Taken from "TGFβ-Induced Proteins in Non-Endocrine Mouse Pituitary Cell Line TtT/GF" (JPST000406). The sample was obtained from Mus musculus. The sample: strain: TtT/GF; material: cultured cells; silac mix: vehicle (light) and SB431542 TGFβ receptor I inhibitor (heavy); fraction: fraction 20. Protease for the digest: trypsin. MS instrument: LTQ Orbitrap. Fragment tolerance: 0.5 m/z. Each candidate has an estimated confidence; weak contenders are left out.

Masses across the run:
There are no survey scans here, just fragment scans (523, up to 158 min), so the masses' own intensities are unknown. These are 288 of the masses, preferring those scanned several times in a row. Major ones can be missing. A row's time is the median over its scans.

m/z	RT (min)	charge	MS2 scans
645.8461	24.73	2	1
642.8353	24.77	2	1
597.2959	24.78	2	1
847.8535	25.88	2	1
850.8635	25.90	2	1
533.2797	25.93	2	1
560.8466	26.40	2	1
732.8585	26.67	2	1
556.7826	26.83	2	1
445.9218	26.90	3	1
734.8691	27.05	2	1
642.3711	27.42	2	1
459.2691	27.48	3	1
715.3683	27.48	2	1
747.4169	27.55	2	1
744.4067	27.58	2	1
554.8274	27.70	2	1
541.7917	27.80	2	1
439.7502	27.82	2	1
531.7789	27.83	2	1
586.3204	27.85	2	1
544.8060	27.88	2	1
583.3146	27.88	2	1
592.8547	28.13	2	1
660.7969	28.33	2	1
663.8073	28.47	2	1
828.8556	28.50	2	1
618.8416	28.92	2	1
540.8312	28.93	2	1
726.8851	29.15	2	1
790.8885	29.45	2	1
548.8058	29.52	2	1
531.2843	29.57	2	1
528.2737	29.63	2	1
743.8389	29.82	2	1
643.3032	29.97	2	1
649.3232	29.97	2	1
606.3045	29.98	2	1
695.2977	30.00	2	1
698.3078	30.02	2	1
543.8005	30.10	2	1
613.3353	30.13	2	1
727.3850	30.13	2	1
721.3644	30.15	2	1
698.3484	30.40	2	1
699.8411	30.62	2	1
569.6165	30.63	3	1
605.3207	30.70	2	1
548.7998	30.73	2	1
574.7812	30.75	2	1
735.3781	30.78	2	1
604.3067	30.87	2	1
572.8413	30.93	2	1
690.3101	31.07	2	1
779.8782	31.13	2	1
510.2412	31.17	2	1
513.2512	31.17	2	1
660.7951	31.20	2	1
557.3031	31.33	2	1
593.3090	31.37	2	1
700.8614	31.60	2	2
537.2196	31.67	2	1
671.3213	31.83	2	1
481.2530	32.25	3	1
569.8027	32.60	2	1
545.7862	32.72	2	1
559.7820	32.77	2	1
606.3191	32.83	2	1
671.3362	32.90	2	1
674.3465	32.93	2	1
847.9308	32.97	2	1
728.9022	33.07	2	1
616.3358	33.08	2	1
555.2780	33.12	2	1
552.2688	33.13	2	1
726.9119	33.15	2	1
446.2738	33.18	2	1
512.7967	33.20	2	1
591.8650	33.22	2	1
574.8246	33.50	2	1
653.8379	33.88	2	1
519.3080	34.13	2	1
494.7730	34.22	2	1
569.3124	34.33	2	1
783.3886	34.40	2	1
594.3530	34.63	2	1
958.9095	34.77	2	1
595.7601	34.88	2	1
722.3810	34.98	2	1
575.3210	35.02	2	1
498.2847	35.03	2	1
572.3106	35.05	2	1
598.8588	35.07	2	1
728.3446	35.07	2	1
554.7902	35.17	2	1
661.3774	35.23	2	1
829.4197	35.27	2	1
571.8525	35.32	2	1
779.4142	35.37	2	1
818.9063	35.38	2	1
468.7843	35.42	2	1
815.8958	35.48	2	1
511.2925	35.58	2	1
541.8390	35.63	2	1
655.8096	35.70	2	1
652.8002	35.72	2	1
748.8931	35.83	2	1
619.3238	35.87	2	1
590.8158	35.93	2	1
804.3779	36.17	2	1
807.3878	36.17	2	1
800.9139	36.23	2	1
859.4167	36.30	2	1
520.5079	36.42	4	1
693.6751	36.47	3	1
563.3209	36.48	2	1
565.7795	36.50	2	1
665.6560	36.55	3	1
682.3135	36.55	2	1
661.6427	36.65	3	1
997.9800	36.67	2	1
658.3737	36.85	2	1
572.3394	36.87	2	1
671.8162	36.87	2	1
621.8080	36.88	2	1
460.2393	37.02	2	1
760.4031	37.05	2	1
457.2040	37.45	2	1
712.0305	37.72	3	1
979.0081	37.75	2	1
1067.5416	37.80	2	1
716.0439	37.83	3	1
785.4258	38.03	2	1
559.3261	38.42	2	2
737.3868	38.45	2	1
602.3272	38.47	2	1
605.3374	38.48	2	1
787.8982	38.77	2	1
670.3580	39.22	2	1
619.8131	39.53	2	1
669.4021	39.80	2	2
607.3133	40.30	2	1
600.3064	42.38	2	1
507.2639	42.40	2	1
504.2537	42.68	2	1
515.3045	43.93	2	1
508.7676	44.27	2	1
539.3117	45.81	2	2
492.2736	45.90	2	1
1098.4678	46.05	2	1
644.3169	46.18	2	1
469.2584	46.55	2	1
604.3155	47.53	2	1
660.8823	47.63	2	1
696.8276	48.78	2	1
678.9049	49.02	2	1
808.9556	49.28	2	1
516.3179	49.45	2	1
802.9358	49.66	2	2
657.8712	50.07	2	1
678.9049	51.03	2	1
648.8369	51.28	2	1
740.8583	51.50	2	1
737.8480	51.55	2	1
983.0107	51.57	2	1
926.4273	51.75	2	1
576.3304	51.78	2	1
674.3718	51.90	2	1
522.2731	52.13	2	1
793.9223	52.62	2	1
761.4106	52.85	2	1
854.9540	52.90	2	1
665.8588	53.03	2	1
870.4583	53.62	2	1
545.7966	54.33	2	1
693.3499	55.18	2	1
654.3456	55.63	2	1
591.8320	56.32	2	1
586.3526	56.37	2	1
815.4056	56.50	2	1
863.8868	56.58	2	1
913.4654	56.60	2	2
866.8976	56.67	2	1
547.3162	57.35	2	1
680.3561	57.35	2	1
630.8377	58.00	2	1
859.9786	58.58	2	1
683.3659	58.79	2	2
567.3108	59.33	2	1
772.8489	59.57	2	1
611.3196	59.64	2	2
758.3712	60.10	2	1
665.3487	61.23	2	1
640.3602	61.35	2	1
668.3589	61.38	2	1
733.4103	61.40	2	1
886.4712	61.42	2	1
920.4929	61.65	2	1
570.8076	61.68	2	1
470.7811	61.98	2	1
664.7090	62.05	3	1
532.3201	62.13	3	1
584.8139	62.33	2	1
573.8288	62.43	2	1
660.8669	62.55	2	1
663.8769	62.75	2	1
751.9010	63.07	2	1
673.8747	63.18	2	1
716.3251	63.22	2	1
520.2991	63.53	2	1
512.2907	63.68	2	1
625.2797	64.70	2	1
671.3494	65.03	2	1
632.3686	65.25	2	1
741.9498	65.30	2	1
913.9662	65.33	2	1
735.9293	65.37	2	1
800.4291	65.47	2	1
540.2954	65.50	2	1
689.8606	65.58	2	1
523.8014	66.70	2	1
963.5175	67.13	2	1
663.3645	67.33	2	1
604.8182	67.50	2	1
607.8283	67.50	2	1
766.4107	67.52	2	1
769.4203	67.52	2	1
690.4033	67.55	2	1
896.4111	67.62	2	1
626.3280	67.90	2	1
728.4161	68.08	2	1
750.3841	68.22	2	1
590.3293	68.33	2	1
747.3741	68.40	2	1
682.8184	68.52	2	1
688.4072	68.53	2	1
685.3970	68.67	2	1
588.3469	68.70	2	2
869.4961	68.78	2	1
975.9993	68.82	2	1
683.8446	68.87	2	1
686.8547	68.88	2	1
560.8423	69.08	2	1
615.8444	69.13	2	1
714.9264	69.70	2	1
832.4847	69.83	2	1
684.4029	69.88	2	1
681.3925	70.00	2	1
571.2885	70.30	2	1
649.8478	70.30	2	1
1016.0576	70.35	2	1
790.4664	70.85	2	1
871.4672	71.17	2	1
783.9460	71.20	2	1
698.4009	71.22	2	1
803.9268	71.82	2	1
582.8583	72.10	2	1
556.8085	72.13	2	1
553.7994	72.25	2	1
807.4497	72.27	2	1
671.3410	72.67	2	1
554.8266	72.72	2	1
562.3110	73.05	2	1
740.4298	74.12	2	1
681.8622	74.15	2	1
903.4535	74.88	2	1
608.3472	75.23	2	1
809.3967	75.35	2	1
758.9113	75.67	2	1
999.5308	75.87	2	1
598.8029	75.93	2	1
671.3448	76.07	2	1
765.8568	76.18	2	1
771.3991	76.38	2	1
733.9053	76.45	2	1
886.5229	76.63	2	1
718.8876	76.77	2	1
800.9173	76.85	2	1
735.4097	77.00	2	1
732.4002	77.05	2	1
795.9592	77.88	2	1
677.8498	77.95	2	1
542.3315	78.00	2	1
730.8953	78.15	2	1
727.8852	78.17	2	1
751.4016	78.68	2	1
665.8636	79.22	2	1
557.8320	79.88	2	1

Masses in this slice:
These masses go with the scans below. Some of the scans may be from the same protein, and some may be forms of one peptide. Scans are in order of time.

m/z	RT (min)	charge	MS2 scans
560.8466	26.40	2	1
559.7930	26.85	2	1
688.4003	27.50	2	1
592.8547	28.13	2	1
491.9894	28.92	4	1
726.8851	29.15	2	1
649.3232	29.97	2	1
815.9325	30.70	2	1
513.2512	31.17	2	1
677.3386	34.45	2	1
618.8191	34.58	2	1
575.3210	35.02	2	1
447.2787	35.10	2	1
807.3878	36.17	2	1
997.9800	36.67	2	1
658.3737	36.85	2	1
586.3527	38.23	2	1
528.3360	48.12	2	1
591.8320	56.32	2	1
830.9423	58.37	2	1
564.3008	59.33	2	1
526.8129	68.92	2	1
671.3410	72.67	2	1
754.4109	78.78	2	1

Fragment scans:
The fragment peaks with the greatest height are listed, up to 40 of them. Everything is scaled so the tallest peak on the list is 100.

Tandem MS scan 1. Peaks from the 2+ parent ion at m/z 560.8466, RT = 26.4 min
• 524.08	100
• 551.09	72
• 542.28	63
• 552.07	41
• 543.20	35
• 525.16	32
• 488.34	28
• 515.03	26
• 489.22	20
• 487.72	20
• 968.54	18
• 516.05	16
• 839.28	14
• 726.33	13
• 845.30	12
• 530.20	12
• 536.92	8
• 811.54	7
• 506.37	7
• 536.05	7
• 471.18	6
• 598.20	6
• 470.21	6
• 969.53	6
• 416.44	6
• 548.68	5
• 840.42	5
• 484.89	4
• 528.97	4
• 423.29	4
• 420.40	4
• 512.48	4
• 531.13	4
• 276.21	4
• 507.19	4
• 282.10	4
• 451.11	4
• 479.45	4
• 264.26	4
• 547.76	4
What each peak is: 282.10: y2; 845.30: y7; 423.29: y7²⁺; 276.21: b2; 470.21: b4; 598.20: b5; 726.33: b6; 839.28: b7; 968.54: b8; 840.42: b7 isotope; 969.53: b8 isotope
Best hit: R[Label:13C(6)]LPPQQIEK[Label:13C(6)]
Reliability: secure, 99%

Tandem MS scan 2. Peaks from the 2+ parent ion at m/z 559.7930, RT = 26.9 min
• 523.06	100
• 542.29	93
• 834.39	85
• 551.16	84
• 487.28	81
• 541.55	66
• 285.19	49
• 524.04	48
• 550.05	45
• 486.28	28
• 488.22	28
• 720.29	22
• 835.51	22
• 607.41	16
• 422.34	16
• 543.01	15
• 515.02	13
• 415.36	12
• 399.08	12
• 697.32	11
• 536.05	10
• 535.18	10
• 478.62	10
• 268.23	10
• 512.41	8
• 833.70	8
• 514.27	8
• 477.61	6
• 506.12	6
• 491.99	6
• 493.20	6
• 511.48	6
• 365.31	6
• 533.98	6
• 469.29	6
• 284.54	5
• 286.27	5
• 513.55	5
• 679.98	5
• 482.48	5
What each peak is: 268.23: y2; 365.31: y3; 422.34: y4; 607.41: y6; 720.29: y7; 834.39: y8; 486.28: y9²⁺; 285.19: b2; 399.08: b3; 512.41: b4; 697.32: b6; 551.16: p-H2O²⁺; 835.51: y8 isotope
Best hit: FHNLNAGPSR[Label:13C(6)]
Reliability: secure, 99%

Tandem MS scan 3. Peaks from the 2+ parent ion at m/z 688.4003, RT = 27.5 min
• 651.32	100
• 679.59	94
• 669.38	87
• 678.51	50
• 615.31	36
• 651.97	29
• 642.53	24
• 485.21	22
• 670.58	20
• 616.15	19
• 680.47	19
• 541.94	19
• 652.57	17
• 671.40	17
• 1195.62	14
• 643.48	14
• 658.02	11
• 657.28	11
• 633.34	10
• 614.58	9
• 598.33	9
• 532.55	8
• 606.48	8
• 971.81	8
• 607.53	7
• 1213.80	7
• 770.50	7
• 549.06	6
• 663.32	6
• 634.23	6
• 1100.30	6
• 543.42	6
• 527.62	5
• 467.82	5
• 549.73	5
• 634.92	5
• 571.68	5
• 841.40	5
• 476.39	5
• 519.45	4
What each peak is: 606.48: y5; 1213.80: y10; 519.45: b4; 633.34: b5; 770.50: b6; 841.40: b7; 485.21: b8²⁺; 1195.62: b10; 615.31: b5-H2O; 541.94: b9²⁺ or y9-H2O²⁺; 598.33: b10²⁺ or y10-H2O²⁺; 679.59: p-H2O²⁺; 616.15: b5-H2O isotope
Best hit: R[Label:13C(6)]LENNHAQLLR[Label:13C(6)]
Reliability: secure, 99%

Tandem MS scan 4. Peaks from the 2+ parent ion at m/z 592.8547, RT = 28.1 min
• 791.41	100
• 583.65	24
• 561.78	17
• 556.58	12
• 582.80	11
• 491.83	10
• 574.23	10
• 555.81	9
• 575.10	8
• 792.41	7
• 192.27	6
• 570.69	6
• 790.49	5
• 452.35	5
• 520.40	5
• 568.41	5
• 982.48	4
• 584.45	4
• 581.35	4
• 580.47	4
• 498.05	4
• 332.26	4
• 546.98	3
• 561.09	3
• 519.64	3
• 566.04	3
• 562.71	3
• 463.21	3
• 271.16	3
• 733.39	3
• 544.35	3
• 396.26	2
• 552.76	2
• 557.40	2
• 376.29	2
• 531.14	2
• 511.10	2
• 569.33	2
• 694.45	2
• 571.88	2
What each peak is: 452.35: y4; 581.35: y5; 791.41: y7; 396.26: y7²⁺; 982.48: y9; 491.83: y9²⁺; 733.39: b7; 376.29: b4-H2O; 583.65: p-H2O²⁺; 792.41: y7 isotope
Best hit: TTGK[Label:13C(6)]PIEASIR[Label:13C(6)]
Reliability: secure, 99%

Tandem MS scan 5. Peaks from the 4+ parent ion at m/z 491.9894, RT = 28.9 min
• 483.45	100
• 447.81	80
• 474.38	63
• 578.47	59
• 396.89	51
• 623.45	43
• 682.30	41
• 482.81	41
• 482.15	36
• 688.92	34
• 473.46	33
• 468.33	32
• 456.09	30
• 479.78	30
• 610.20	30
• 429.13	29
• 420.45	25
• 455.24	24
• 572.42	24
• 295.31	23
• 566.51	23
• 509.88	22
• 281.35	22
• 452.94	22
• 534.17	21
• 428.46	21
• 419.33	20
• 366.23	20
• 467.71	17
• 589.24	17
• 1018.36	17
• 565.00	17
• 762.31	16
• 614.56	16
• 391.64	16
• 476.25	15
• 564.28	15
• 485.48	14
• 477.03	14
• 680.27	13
What each peak is: 366.23: y3; 682.30: y6; 474.38: y8²⁺; 566.51: y10²⁺; 623.45: y11²⁺; 688.92: y12²⁺; 610.20: y16³⁺; 589.24: b5; 1018.36: b9; 509.88: b9²⁺; 578.47: b10²⁺; 447.81: b12³⁺; 476.25: y4-H2O; 295.31: y2 or b5²⁺; 572.42: y15³⁺ or b5-NH3
Best hit: HLNSHMNALHQGMQANR[Label:13C(6)]
Reliability: secure, 99%

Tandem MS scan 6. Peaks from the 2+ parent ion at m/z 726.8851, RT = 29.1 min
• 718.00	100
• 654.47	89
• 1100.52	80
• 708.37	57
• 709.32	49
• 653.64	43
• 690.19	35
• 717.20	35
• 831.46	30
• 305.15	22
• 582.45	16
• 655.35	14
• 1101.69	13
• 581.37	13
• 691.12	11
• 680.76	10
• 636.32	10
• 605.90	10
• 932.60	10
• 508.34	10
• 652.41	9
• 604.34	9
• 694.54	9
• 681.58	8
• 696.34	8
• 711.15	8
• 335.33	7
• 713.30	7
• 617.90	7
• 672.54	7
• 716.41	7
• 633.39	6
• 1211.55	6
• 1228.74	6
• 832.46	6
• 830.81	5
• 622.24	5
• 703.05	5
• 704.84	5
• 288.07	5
What each peak is: 633.39: y5; 831.46: y7; 932.60: y8; 1100.52: y10; 1228.74: y11; 622.24: b6; 716.41: y6-H2O; 1211.55: y11-NH3; 605.90: y11-H2O²⁺; 335.33: b3-H2O; 604.34: b6-H2O; 718.00: p-H2O²⁺; 832.46: y7 isotope; 1101.69: y10 isotope
Best hit: HSQPATPTPLQNR[Label:13C(6)]
Reliability: secure, 99%

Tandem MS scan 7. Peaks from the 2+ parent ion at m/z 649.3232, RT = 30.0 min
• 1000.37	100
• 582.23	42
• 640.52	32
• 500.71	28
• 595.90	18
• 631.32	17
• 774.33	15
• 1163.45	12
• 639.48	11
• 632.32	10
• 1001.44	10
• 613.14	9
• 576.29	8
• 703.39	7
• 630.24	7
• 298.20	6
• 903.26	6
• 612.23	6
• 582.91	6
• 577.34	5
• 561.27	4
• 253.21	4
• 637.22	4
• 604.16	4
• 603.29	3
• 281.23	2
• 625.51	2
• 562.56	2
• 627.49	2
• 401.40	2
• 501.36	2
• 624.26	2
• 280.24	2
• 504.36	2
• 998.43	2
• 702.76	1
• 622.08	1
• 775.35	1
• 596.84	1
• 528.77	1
What each peak is: 401.40: y3; 561.27: y4; 703.39: y6; 774.33: y7; 903.26: y8; 1000.37: y9; 500.71: y9²⁺; 1163.45: y10; 582.23: y10²⁺; 298.20: b2; 280.24: b2-H2O; 281.23: b2-NH3; 640.52: p-H2O²⁺; 775.35: y7 isotope; 1001.44: y9 isotope
Best hit: K[Label:13C(6)]YPEAAAC[Carbamidomethyl]YGR[Label:13C(6)]
Reliability: secure, 99%

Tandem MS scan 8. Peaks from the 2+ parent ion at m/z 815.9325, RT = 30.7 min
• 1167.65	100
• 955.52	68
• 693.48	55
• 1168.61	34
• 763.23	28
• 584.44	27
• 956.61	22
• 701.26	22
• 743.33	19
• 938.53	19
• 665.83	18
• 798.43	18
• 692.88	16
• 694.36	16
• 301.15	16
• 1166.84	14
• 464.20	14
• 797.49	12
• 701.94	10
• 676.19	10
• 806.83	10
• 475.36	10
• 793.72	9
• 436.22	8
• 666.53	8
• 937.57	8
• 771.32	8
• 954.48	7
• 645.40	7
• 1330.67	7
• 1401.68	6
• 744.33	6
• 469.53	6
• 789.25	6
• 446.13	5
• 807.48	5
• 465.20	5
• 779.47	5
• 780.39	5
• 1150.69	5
What each peak is: 693.48: y7; 955.52: y9; 1167.65: y11; 584.44: y11²⁺; 1330.67: y12; 665.83: y12²⁺; 1401.68: y13; 701.26: y13²⁺; 301.15: b3; 464.20: b4; 676.19: b6; 938.53: b8; 937.57: y9-H2O; 1150.69: y11-NH3; 446.13: b4-H2O; 436.22: a4; 806.83: p-H2O²⁺; 465.20: b4 isotope; 694.36: y7 isotope; 956.61: y9 isotope; 1168.61: y11 isotope
Best hit: TQAYPDQK[Label:13C(6)]PGTSGLR[Label:13C(6)]
Reliability: probable, 90%

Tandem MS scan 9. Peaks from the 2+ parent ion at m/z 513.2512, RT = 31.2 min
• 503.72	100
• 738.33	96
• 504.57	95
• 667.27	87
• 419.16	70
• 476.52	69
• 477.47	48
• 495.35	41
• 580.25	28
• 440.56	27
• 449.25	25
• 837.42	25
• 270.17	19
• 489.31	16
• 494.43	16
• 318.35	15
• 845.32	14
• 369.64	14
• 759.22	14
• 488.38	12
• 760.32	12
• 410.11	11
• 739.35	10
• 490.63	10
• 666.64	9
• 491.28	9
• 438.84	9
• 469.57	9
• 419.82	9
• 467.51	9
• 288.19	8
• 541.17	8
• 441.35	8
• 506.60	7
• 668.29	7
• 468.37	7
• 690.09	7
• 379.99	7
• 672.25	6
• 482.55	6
What each peak is: 449.25: y3; 580.25: y4; 667.27: y5; 738.33: y6; 369.64: y6²⁺; 837.42: y7; 419.16: y7²⁺; 288.19: b3; 845.32: b8; 270.17: b3-H2O; 668.29: y5 isotope; 739.35: y6 isotope
Best hit: STVASMMHR[Label:13C(6)]
Reliability: secure, 99%

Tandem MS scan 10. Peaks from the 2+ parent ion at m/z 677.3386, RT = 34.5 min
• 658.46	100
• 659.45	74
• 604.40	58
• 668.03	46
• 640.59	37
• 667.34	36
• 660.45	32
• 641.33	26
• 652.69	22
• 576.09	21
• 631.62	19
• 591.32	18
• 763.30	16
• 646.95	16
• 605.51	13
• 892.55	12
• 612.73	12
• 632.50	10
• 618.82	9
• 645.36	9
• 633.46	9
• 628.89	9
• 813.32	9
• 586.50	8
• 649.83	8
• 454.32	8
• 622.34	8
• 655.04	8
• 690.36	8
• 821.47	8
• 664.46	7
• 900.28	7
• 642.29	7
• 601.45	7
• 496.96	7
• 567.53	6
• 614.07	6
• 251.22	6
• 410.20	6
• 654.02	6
What each peak is: 454.32: y3; 591.32: y4; 690.36: y5; 821.47: y6; 892.55: y7; 664.46: b7; 763.30: b8; 900.28: b9; 668.03: p-H2O²⁺
Best hit: TTTSAAMVHC[Carbamidomethyl]LR[Label:13C(6)]
Reliability: secure, 99%

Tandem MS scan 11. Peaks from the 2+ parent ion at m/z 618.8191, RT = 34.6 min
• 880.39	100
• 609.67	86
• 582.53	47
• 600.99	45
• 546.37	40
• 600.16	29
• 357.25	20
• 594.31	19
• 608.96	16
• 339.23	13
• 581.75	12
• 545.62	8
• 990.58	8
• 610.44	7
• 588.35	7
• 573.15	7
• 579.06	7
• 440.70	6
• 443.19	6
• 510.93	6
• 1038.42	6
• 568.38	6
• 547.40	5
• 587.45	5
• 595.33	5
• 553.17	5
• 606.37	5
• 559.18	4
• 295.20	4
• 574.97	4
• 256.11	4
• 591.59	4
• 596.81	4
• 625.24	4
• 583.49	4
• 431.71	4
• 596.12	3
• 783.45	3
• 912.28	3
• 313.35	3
What each peak is: 625.24: y5; 783.45: y7; 880.39: y8; 440.70: y8²⁺; 568.38: y11²⁺; 256.11: b3; 357.25: b4; 339.23: b4-H2O; 594.31: b7-H2O; 609.67: p-H2O²⁺; 595.33: b7-H2O isotope
Best hit: TPGTPGTPSYPR[Label:13C(6)]
Reliability: secure, 99%

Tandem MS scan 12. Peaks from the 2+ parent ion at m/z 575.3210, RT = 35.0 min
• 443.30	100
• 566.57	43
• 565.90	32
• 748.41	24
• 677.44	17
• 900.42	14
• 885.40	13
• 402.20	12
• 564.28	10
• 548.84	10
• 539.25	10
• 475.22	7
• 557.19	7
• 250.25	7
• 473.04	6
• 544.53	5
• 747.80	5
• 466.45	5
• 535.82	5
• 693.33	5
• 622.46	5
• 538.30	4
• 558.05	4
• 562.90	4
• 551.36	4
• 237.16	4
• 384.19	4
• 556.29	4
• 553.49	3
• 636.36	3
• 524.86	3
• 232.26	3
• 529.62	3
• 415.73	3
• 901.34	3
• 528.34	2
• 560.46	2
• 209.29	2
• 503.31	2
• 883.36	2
What each peak is: 250.25: y2; 564.28: y5; 677.44: y6; 748.41: y7; 885.40: y8; 443.30: y8²⁺; 524.86: y9²⁺; 402.20: b3; 473.04: b4; 900.42: b8; 232.26: y2-H2O; 384.19: b3-H2O; 883.36: b8-NH3; 237.16: a2; 566.57: p-H2O²⁺; 901.34: b8 isotope
Best hit: TYHALSNLPK[Label:13C(6)]
Reliability: secure, 99%

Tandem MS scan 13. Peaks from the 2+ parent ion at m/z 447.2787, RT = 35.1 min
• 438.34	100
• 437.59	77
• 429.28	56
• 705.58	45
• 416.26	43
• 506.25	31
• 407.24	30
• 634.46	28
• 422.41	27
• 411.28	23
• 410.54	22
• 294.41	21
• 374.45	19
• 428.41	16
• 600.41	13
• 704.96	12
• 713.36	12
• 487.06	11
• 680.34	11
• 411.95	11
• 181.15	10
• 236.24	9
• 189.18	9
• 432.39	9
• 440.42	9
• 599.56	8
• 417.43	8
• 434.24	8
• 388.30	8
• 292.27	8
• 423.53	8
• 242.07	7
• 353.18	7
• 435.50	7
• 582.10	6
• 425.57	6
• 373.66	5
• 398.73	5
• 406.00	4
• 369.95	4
What each peak is: 181.15: y1; 294.41: y2; 407.24: y3; 506.25: y4; 634.46: y5; 705.58: y6; 353.18: y6²⁺; 189.18: b2; 388.30: b4; 600.41: b6; 713.36: b7; 242.07: b3-H2O; 438.34: p-H2O²⁺
Best hit: TSAQVLIR[Label:13C(6)]
Reliability: secure, 99%

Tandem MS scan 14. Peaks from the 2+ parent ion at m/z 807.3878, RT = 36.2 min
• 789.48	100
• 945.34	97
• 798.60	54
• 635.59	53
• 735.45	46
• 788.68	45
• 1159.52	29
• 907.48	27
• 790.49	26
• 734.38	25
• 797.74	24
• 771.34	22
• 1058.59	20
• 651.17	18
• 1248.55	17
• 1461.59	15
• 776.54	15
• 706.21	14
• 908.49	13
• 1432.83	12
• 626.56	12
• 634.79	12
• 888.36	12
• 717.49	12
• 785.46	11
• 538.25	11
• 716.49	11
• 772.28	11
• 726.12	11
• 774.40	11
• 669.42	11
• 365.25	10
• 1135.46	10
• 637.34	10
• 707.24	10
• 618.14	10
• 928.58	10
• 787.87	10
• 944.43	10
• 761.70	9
What each peak is: 637.34: y5; 774.40: y6; 888.36: y7; 945.34: y8; 1058.59: y9; 1159.52: y10; 1135.46: b10; 1461.59: b12; 538.25: b4-H2O; 651.17: b5-H2O; 726.12: y12²⁺ or b6; 798.60: p-H2O²⁺
Best hit: YYQTIGNHASYYK[Label:13C(6)]
Reliability: secure, 99%

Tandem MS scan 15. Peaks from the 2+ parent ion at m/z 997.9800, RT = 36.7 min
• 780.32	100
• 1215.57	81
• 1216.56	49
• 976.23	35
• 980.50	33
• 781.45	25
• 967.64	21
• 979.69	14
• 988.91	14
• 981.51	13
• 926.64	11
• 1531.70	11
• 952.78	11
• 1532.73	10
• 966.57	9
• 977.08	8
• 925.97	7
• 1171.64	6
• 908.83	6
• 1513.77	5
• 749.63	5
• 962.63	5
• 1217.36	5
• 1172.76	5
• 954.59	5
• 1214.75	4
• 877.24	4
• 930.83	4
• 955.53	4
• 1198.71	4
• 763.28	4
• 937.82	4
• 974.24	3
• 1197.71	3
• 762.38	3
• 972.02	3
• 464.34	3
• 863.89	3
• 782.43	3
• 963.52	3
What each peak is: 780.32: y7; 1531.70: y13; 464.34: b4; 1215.57: b10; 763.28: y7-NH3; 877.24: y8-H2O; 1513.77: y13-H2O; 1197.71: b10-H2O; 1198.71: b10-NH3; 988.91: p-H2O²⁺; 781.45: y7 isotope; 1216.56: b10 isotope; 1532.73: y13 isotope
Best hit: TSLR[Label:13C(6)]PQTFYDGSHC[Carbamidomethyl]SAR[Label:13C(6)]
Reliability: uncertain, 60%

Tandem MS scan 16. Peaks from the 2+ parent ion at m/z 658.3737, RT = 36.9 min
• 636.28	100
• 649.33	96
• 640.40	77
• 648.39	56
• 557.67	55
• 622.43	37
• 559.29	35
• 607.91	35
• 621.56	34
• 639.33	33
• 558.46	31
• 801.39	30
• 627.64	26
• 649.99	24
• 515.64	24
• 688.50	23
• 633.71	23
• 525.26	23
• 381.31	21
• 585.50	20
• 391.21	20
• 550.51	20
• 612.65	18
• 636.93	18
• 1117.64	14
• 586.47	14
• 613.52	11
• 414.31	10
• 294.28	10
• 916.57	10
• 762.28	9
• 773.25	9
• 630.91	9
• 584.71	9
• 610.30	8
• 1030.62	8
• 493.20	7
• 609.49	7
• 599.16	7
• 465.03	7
What each peak is: 294.28: y2; 391.21: y3; 525.26: y4; 688.50: y5; 801.39: y6; 916.57: y7; 1030.62: y8; 515.64: y8²⁺; 1117.64: y9; 559.29: y9²⁺; 607.91: y10²⁺; 550.51: y9-H2O²⁺; 610.30: b6-H2O; 773.25: b7-H2O; 649.33: p-H2O²⁺
Best hit: TPSNDLYK[Label:13C(6)]PLR[Label:13C(6)]
Reliability: secure, 99%

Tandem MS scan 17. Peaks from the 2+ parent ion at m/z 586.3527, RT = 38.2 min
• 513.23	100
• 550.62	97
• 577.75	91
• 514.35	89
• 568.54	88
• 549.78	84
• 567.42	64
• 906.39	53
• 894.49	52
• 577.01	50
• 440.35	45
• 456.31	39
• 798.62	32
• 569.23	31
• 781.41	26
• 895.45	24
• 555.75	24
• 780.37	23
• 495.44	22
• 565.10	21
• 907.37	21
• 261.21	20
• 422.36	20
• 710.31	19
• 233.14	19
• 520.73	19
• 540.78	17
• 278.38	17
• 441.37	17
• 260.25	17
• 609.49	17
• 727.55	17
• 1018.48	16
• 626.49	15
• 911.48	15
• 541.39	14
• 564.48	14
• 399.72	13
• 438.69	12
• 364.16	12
What each peak is: 278.38: y2; 440.35: y3; 569.23: y4; 626.49: y5; 727.55: y6; 364.16: y6²⁺; 798.62: y7; 399.72: y7²⁺; 911.48: y8; 456.31: y8²⁺; 513.23: y9²⁺; 261.21: b2; 894.49: b8; 260.25: y2-H2O; 422.36: y3-H2O; 781.41: y7-NH3; 233.14: a2; 577.75: p-H2O²⁺; 441.37: y3 isotope; 895.45: b8 isotope
Best hit: FLIATGER[Label:13C(6)]PR[Label:13C(6)]
Reliability: secure, 99%

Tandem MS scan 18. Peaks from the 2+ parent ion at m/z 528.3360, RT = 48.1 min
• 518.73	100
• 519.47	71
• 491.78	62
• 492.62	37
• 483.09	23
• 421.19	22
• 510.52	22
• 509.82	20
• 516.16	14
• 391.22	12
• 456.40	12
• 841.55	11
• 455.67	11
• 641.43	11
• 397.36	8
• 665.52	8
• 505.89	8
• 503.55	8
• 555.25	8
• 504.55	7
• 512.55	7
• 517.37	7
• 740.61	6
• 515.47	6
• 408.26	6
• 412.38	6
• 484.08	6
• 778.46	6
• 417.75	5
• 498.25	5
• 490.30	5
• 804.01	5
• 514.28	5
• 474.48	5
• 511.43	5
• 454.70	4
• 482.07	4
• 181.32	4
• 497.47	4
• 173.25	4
What each peak is: 181.32: y1; 391.22: y3; 641.43: y5; 740.61: y6; 841.55: y7; 421.19: y7²⁺; 665.52: b6; 397.36: b4-H2O; 519.47: p-H2O²⁺
Best hit: TLTVLHPLR[Label:13C(6)]
Reliability: secure, 98%

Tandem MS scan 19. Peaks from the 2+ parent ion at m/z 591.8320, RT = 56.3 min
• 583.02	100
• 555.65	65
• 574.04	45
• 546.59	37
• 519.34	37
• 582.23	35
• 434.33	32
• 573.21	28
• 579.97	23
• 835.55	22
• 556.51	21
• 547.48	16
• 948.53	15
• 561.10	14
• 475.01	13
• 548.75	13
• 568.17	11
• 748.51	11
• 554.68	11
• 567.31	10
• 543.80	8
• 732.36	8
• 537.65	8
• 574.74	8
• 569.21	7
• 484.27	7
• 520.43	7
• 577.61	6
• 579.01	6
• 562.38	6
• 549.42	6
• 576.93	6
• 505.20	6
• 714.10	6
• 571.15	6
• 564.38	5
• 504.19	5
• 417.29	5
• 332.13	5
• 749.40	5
What each peak is: 434.33: y4; 748.51: y7; 835.55: y8; 948.53: y9; 475.01: y9²⁺; 549.42: b5; 749.40: b7; 732.36: b7-NH3; 583.02: p-H2O²⁺
Best hit: YALSNSIGPVR[Label:13C(6)]
Reliability: secure, 99%

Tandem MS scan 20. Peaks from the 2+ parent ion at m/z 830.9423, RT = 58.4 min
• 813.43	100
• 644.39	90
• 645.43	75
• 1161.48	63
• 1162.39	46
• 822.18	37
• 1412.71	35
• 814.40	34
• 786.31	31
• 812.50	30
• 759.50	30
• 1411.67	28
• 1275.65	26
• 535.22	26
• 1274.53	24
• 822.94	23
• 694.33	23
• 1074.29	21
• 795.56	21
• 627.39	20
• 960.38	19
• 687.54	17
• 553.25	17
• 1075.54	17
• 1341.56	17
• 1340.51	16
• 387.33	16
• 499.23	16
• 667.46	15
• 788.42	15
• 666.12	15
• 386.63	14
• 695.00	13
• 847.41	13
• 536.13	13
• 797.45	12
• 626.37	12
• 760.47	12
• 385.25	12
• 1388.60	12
What each peak is: 847.41: y8; 960.38: y9; 1074.29: y10; 1161.48: y11; 1274.53: y12; 694.33: y13²⁺; 387.33: b3; 1340.51: b12; 1411.67: b13; 797.45: b7-NH3; 822.18: p-H2O²⁺; 1162.39: y11 isotope; 1341.56: b12 isotope
Best hit: C[Carbamidomethyl]ILLSNLSNTSHAPK[Label:13C(6)]
Reliability: secure, 99%

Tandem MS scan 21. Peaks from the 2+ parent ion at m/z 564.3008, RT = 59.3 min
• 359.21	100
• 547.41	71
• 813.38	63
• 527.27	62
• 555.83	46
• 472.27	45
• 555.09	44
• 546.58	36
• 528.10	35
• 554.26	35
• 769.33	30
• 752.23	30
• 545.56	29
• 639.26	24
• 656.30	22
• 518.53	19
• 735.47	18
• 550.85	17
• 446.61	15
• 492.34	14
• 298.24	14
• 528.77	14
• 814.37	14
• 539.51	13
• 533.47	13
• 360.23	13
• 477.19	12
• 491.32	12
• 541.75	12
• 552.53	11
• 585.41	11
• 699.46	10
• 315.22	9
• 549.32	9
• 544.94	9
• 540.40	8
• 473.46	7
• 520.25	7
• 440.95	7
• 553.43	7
What each peak is: 359.21: y3; 472.27: y4; 585.41: y5; 699.46: y6; 813.38: y7; 315.22: b2; 656.30: b5; 769.33: b6; 639.26: b5-NH3; 555.09: p-H2O²⁺; 360.23: y3 isotope; 473.46: y4 isotope; 814.37: y7 isotope
Best hit: WQNNLLPSR
Reliability: probable, 90%

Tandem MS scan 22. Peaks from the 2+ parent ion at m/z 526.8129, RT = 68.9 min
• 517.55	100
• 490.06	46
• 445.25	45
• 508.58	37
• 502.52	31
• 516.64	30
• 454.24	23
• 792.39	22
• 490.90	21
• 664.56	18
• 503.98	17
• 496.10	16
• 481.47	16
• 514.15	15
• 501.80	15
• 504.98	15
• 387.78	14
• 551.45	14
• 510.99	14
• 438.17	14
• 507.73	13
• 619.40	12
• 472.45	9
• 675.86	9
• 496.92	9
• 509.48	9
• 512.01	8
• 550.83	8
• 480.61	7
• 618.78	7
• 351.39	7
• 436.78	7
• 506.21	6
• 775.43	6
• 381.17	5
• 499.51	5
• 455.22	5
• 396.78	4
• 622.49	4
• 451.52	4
What each peak is: 351.39: y3; 438.17: y4; 551.45: y5; 664.56: y6; 792.39: y7; 396.78: y7²⁺; 445.25: y8²⁺; 775.43: y7-NH3; 517.55: p-H2O²⁺
Best hit: YPQLLSGIR[Label:13C(6)]
Reliability: secure, 99%

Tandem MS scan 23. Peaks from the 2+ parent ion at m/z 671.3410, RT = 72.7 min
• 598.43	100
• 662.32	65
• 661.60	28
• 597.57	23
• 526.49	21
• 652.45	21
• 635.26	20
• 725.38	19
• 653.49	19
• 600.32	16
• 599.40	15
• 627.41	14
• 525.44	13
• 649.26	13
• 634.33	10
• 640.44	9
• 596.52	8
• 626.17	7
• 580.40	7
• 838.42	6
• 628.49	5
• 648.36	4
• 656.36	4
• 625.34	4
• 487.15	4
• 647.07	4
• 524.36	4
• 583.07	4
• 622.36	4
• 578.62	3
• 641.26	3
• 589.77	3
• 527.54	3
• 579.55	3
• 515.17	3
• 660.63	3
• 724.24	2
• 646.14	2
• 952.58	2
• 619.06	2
What each peak is: 515.17: y4; 725.38: y6; 838.42: y7; 952.58: y8; 487.15: b5-NH3; 600.32: b6-NH3; 662.32: p-H2O²⁺
Best hit: QGFGNLPIC[Carbamidomethyl]MAK[Label:13C(6)]
Reliability: secure, 99%

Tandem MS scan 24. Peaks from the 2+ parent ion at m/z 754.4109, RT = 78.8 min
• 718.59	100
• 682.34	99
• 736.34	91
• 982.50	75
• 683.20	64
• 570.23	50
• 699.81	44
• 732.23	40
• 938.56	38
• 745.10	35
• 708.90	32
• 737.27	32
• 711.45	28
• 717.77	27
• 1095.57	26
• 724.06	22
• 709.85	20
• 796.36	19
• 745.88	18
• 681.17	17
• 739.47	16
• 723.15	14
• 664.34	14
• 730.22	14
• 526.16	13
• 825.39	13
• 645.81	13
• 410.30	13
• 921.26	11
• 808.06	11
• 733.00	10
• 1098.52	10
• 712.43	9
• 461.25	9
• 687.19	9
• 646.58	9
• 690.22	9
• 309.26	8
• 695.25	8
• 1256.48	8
What each peak is: 309.26: y3; 410.30: y4; 570.23: y5; 796.36: y7; 982.50: y8; 1095.57: y9; 526.16: b5; 825.39: b7; 938.56: b8; 1098.52: b9; 1256.48: b11; 695.25: b6-NH3; 745.10: p-H2O²⁺
Best hit: VNQAIWLLC[Carbamidomethyl]TGAR[Label:13C(6)]
Reliability: secure, 99%

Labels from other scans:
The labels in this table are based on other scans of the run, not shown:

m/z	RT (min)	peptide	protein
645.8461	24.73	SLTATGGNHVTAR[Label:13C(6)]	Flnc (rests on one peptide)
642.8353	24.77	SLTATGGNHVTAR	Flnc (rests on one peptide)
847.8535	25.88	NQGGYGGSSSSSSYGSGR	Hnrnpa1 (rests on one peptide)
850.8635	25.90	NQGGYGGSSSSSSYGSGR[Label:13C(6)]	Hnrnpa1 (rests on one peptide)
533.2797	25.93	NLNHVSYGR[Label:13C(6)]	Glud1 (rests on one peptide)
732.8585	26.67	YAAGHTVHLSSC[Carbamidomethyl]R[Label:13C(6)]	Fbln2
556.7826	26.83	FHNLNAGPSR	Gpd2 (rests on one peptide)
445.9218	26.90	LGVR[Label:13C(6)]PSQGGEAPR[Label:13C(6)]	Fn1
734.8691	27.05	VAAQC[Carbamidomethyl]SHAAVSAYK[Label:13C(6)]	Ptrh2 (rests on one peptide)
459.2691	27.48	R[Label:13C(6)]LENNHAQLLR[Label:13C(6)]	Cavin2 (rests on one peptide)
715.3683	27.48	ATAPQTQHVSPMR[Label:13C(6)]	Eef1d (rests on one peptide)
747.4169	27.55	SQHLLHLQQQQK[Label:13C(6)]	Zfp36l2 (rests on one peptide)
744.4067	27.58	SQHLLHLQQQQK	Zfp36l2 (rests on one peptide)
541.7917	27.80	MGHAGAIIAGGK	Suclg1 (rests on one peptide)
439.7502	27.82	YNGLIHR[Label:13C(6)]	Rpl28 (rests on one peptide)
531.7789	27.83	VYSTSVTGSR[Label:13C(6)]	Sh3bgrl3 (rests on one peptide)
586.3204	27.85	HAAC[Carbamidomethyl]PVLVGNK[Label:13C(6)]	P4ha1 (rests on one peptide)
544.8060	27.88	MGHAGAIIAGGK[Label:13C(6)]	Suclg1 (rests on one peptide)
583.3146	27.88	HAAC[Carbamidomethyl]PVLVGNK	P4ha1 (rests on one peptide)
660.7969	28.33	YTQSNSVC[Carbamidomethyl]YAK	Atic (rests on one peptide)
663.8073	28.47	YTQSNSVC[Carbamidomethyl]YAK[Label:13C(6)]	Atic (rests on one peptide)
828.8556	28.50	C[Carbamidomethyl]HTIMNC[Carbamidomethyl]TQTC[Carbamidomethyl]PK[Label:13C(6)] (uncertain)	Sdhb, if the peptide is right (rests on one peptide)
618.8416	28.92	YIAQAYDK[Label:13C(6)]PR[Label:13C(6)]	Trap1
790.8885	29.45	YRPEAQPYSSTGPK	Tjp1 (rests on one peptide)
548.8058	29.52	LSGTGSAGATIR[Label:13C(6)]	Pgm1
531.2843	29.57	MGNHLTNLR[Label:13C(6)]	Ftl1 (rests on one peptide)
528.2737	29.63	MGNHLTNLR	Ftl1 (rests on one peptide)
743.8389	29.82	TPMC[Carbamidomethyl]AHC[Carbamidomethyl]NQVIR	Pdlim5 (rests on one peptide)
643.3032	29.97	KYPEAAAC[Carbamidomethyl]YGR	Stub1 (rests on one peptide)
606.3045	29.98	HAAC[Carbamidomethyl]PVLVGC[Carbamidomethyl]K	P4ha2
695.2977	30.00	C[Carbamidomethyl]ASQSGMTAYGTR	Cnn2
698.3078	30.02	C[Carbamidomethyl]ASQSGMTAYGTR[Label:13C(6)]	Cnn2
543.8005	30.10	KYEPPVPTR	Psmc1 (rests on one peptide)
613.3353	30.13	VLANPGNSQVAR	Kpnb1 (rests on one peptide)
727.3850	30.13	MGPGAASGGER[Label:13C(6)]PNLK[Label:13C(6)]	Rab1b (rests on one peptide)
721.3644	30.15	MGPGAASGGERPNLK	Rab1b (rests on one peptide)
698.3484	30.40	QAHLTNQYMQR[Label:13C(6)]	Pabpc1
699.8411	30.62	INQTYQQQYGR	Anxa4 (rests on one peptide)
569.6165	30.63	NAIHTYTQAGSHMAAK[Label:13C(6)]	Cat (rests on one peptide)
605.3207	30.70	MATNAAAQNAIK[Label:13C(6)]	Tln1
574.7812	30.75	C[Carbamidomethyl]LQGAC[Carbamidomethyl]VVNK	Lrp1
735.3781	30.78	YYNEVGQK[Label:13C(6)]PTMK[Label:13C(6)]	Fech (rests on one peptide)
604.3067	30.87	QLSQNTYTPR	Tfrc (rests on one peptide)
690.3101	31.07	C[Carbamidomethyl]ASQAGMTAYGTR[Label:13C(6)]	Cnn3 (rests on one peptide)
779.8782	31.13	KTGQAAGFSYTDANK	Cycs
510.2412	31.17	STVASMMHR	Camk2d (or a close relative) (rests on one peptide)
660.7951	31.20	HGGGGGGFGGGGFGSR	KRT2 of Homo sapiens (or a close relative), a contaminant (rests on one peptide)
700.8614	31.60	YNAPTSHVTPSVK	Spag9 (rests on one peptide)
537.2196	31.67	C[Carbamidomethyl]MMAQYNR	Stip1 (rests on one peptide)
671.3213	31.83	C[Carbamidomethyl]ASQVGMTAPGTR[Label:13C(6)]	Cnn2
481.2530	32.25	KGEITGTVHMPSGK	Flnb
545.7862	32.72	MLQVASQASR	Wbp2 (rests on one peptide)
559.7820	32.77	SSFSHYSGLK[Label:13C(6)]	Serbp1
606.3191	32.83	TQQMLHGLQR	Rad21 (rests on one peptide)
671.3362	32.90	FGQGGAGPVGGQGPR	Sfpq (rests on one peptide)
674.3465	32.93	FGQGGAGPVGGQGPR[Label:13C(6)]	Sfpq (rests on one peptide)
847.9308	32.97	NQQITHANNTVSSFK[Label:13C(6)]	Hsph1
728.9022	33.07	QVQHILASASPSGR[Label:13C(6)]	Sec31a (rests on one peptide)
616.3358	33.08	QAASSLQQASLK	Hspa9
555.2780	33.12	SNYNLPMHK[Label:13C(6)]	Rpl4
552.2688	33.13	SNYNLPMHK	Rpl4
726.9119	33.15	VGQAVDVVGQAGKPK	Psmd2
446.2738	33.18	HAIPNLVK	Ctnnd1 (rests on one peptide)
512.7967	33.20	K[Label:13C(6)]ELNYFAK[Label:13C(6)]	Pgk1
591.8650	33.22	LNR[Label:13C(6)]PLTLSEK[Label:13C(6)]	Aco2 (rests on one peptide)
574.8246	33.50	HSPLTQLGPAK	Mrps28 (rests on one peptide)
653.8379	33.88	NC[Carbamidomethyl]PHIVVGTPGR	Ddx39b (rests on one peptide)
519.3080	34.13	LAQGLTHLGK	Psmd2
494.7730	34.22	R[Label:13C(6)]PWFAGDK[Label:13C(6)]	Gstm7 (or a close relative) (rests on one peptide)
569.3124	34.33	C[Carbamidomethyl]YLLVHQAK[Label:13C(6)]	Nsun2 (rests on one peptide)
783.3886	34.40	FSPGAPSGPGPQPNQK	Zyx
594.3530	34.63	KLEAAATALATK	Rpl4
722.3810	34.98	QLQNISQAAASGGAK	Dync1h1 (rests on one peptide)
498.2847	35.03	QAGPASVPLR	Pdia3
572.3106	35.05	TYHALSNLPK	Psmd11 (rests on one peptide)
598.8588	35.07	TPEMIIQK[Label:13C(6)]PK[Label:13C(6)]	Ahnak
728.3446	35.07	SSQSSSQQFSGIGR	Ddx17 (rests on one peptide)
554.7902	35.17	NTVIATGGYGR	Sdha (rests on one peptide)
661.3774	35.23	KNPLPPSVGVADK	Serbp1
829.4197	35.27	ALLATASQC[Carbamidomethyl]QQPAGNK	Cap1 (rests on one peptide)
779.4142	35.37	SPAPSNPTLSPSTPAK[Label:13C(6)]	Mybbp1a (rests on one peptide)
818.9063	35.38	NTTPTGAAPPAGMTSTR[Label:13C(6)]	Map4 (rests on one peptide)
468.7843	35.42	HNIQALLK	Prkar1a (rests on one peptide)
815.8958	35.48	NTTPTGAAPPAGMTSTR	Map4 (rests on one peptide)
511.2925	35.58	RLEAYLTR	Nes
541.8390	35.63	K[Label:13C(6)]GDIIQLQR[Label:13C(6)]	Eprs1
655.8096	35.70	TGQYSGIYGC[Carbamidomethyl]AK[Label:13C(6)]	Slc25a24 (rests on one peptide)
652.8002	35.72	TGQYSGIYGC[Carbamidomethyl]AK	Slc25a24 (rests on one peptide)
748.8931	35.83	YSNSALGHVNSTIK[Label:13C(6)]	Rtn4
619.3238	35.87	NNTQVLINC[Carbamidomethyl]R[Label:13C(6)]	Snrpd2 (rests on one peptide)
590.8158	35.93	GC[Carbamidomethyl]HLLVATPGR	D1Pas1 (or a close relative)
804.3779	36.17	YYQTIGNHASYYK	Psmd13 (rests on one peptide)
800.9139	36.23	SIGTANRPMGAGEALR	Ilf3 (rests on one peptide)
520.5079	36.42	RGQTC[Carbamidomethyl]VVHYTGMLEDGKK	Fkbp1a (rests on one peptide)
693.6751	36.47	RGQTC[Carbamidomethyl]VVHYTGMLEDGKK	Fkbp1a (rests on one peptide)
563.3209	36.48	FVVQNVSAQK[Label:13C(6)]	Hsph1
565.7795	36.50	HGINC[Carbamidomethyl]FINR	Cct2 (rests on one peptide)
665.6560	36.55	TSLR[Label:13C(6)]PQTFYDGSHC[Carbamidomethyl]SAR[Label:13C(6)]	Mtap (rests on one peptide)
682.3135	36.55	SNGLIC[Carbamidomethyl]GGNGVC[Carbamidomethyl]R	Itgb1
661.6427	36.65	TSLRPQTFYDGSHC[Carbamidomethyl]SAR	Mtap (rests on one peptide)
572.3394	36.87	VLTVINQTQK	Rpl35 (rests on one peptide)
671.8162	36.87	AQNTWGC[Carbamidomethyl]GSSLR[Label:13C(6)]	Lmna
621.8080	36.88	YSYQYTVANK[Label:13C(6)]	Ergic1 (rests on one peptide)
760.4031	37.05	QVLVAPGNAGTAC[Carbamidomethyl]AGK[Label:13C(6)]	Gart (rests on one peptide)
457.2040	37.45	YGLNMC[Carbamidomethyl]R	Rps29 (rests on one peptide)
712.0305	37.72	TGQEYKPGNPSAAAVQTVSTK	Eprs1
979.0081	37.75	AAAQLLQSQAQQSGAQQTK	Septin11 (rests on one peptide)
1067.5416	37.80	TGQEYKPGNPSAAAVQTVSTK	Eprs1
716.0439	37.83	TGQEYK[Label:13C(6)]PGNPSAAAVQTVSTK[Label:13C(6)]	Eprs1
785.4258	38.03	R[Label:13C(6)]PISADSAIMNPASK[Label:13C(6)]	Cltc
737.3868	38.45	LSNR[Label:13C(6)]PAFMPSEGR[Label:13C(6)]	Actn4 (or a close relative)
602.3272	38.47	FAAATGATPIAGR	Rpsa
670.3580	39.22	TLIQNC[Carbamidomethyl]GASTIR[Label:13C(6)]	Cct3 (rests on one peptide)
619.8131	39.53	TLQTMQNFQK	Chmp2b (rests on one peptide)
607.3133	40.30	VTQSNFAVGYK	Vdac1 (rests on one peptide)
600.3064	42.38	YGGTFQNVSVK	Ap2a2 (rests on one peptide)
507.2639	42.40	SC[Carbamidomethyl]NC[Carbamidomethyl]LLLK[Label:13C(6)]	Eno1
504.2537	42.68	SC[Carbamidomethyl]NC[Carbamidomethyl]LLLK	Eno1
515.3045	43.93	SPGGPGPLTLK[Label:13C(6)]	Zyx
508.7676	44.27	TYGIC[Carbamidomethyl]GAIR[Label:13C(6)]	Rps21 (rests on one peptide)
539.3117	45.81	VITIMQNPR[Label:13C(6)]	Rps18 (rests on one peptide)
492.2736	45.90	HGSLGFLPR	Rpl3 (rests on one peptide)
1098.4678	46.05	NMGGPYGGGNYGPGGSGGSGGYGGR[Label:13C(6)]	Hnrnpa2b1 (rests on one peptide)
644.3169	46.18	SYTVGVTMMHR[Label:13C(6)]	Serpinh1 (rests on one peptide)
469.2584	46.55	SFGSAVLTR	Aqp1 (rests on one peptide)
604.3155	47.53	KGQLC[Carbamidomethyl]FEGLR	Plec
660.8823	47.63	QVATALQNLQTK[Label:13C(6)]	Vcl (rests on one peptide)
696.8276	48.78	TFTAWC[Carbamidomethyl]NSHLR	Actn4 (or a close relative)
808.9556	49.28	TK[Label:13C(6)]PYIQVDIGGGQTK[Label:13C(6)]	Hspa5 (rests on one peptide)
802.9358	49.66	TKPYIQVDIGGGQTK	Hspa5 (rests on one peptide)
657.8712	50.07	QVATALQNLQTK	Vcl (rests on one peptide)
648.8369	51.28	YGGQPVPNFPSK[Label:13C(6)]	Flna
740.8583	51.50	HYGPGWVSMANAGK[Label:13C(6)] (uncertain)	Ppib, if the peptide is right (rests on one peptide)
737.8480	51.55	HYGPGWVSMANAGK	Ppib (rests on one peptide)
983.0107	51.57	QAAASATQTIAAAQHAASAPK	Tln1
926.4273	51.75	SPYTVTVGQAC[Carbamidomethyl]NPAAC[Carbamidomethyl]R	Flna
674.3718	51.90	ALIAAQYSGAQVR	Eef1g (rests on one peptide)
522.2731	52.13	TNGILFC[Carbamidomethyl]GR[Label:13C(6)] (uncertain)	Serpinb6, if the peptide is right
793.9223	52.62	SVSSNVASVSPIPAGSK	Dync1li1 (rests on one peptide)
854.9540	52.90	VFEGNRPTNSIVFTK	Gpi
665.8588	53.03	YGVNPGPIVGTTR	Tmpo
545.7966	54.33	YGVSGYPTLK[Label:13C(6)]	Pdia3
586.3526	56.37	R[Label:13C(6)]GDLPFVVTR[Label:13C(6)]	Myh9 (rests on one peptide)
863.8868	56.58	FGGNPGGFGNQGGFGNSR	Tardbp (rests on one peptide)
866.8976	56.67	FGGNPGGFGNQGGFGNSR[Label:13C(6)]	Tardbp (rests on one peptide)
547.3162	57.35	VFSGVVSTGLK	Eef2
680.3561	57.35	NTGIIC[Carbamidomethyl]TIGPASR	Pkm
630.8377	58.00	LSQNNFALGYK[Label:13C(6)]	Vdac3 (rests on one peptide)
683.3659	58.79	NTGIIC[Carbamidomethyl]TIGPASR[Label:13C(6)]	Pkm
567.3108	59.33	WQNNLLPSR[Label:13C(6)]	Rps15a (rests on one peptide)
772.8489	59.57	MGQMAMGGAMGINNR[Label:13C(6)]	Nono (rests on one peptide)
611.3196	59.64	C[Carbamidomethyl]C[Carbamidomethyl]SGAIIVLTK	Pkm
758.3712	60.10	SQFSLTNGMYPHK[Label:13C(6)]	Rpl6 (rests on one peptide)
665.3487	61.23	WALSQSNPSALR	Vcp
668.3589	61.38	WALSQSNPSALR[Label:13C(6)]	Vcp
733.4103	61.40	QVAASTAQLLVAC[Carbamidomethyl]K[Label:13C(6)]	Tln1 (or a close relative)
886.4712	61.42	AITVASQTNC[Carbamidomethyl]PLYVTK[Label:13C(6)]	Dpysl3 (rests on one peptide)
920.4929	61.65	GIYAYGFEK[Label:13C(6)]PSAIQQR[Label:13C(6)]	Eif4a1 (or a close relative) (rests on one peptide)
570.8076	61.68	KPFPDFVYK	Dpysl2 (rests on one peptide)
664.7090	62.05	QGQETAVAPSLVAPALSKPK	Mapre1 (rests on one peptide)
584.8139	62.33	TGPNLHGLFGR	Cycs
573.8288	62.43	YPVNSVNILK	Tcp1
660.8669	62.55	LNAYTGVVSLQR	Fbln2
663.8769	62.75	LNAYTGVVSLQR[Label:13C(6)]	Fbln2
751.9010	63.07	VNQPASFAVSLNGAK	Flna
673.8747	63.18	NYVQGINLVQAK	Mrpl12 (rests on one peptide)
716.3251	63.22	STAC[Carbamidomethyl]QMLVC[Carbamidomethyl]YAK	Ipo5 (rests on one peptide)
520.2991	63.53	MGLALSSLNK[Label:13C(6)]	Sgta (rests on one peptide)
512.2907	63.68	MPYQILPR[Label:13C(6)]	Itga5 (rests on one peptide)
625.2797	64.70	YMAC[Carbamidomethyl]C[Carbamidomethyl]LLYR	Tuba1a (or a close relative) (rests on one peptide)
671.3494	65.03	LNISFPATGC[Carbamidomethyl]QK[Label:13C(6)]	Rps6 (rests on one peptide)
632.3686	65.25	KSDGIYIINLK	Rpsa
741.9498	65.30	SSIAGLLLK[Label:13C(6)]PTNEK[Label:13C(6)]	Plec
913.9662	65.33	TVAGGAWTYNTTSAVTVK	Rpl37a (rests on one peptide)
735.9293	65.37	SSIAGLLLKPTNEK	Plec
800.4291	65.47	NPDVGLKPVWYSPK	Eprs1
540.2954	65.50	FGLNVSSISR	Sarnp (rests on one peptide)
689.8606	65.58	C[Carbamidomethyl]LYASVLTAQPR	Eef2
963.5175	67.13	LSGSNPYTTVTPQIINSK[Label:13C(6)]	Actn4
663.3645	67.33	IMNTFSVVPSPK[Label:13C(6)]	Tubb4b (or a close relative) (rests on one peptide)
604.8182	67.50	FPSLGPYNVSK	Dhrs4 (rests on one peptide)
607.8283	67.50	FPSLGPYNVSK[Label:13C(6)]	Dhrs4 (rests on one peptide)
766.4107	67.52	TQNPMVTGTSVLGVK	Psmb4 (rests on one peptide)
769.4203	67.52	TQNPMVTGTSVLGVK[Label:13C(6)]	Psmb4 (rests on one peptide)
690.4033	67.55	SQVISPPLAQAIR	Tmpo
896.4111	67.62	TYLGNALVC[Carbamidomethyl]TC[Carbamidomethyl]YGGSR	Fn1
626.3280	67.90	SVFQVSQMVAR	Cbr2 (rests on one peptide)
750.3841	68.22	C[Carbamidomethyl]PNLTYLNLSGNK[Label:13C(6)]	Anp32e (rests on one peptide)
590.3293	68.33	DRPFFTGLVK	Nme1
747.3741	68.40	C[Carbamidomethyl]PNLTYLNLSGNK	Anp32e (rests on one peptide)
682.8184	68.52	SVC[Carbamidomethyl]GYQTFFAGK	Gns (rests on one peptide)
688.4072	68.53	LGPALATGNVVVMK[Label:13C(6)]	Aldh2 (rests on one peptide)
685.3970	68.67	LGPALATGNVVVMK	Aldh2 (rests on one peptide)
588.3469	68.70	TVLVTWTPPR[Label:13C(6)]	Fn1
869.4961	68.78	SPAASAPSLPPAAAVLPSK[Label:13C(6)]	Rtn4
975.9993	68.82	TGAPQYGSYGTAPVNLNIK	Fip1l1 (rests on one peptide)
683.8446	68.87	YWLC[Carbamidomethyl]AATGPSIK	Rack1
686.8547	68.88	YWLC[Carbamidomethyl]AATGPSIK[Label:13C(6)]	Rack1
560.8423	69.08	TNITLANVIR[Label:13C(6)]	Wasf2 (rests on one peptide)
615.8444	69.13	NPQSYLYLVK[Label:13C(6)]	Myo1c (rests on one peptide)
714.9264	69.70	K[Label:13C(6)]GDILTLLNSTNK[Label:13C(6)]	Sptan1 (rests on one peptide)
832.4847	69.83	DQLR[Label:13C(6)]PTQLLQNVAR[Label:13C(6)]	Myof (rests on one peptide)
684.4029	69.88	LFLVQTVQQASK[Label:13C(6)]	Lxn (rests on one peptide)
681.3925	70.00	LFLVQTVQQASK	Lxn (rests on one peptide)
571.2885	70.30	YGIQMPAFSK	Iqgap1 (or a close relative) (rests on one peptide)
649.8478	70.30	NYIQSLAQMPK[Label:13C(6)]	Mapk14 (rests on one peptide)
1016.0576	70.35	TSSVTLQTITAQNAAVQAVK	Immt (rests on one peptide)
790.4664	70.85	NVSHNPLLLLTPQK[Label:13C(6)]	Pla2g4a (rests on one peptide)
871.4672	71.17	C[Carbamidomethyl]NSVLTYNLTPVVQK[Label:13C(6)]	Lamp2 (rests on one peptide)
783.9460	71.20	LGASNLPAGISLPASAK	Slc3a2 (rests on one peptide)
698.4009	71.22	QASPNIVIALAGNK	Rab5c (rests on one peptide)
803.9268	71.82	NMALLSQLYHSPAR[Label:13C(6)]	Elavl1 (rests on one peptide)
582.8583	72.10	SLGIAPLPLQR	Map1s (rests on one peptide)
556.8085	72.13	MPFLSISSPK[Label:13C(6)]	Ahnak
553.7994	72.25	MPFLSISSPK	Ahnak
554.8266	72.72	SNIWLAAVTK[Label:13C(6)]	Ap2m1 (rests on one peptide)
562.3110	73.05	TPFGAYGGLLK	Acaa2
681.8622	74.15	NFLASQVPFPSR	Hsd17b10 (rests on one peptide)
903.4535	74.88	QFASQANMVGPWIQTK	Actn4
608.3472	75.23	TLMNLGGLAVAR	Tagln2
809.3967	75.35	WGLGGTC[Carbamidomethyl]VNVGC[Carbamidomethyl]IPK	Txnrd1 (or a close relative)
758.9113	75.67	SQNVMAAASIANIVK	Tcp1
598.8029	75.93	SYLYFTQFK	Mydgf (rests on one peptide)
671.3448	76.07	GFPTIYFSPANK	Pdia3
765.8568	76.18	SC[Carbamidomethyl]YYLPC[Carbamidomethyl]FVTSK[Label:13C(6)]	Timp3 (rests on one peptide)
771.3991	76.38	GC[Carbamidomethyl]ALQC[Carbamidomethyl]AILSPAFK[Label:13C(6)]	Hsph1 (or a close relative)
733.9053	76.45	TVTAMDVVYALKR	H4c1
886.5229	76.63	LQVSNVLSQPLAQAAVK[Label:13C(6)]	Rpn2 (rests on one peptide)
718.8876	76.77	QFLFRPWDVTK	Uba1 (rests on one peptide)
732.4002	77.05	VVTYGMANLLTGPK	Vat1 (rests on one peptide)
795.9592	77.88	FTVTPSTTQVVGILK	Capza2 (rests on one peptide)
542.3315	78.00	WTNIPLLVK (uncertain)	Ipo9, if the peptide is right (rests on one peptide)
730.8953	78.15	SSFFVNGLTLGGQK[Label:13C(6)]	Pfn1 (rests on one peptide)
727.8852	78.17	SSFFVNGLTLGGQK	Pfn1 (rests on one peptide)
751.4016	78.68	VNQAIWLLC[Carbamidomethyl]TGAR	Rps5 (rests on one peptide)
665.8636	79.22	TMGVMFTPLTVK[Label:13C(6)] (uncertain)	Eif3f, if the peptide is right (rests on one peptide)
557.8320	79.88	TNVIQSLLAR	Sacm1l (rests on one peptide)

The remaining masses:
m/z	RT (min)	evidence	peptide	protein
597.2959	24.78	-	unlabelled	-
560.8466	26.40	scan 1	R[Label:13C(6)]LPPQQIEK[Label:13C(6)]	Capzb
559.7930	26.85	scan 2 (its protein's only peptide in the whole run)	FHNLNAGPSR[Label:13C(6)]	Gpd2 (rests on one peptide)
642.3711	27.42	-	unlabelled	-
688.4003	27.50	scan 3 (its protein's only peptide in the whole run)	R[Label:13C(6)]LENNHAQLLR[Label:13C(6)]	Cavin2 (rests on one peptide)
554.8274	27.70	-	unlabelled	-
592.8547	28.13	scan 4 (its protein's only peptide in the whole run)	TTGK[Label:13C(6)]PIEASIR[Label:13C(6)]	Anxa6 (rests on one peptide)
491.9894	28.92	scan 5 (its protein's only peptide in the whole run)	HLNSHMNALHQGMQANR[Label:13C(6)]	G6pdx (rests on one peptide)
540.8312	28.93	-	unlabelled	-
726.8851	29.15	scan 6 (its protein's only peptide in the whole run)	HSQPATPTPLQNR[Label:13C(6)]	Pdlim7 (rests on one peptide)
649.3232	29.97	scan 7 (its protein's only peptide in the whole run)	K[Label:13C(6)]YPEAAAC[Carbamidomethyl]YGR[Label:13C(6)]	Stub1 (rests on one peptide)
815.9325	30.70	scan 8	TQAYPDQK[Label:13C(6)]PGTSGLR[Label:13C(6)]	Pgm1
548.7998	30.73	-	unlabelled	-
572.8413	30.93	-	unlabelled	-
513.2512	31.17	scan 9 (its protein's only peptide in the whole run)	STVASMMHR[Label:13C(6)]	Camk2d (or a close relative) (rests on one peptide)
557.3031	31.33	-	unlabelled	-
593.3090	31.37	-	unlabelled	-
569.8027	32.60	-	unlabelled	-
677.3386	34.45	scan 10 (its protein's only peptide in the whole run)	TTTSAAMVHC[Carbamidomethyl]LR[Label:13C(6)]	Ces1 (rests on one peptide)
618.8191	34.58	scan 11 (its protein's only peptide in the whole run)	TPGTPGTPSYPR[Label:13C(6)]	Map2 (rests on one peptide)
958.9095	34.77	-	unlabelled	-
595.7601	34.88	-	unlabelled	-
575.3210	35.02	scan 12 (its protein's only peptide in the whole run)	TYHALSNLPK[Label:13C(6)]	Psmd11 (rests on one peptide)
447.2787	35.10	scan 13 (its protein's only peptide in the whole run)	TSAQVLIR[Label:13C(6)]	Akr1b8 (rests on one peptide)
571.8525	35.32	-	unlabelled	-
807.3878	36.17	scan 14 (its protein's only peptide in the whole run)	YYQTIGNHASYYK[Label:13C(6)]	Psmd13 (rests on one peptide)
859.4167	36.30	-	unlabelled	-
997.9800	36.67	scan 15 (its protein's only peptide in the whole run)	TSLR[Label:13C(6)]PQTFYDGSHC[Carbamidomethyl]SAR[Label:13C(6)] (uncertain)	Mtap, if the peptide is right (rests on one peptide)
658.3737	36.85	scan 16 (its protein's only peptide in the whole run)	TPSNDLYK[Label:13C(6)]PLR[Label:13C(6)]	Pdcd6ip (rests on one peptide)
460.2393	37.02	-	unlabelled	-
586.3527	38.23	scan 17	FLIATGER[Label:13C(6)]PR[Label:13C(6)]	Txnrd1
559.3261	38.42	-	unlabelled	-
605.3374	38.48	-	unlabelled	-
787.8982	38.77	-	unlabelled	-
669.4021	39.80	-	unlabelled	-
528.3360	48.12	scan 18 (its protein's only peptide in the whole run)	TLTVLHPLR[Label:13C(6)]	Yipf5 (rests on one peptide)
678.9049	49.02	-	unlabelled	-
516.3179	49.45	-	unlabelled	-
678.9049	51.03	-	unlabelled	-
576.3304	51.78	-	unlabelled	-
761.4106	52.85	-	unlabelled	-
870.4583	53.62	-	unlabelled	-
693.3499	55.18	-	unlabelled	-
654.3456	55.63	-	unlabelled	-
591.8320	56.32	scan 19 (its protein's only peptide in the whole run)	YALSNSIGPVR[Label:13C(6)]	Nid1 (rests on one peptide)
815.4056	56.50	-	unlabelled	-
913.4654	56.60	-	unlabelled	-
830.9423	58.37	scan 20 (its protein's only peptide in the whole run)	C[Carbamidomethyl]ILLSNLSNTSHAPK[Label:13C(6)]	Fasn (rests on one peptide)
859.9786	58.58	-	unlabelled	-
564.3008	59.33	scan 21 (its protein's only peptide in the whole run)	WQNNLLPSR	Rps15a (rests on one peptide)
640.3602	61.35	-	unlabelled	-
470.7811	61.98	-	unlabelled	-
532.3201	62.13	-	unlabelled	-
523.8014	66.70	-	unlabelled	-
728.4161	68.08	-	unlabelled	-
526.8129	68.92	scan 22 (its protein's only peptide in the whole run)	YPQLLSGIR[Label:13C(6)]	Ahcy (rests on one peptide)
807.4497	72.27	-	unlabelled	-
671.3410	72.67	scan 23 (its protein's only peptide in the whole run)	QGFGNLPIC[Carbamidomethyl]MAK[Label:13C(6)]	Mthfd1l (or a close relative) (rests on one peptide)
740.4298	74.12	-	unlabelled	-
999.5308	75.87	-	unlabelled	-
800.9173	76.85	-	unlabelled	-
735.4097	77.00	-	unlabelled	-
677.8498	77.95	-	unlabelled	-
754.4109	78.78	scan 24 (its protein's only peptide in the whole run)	VNQAIWLLC[Carbamidomethyl]TGAR[Label:13C(6)]	Rps5 (rests on one peptide)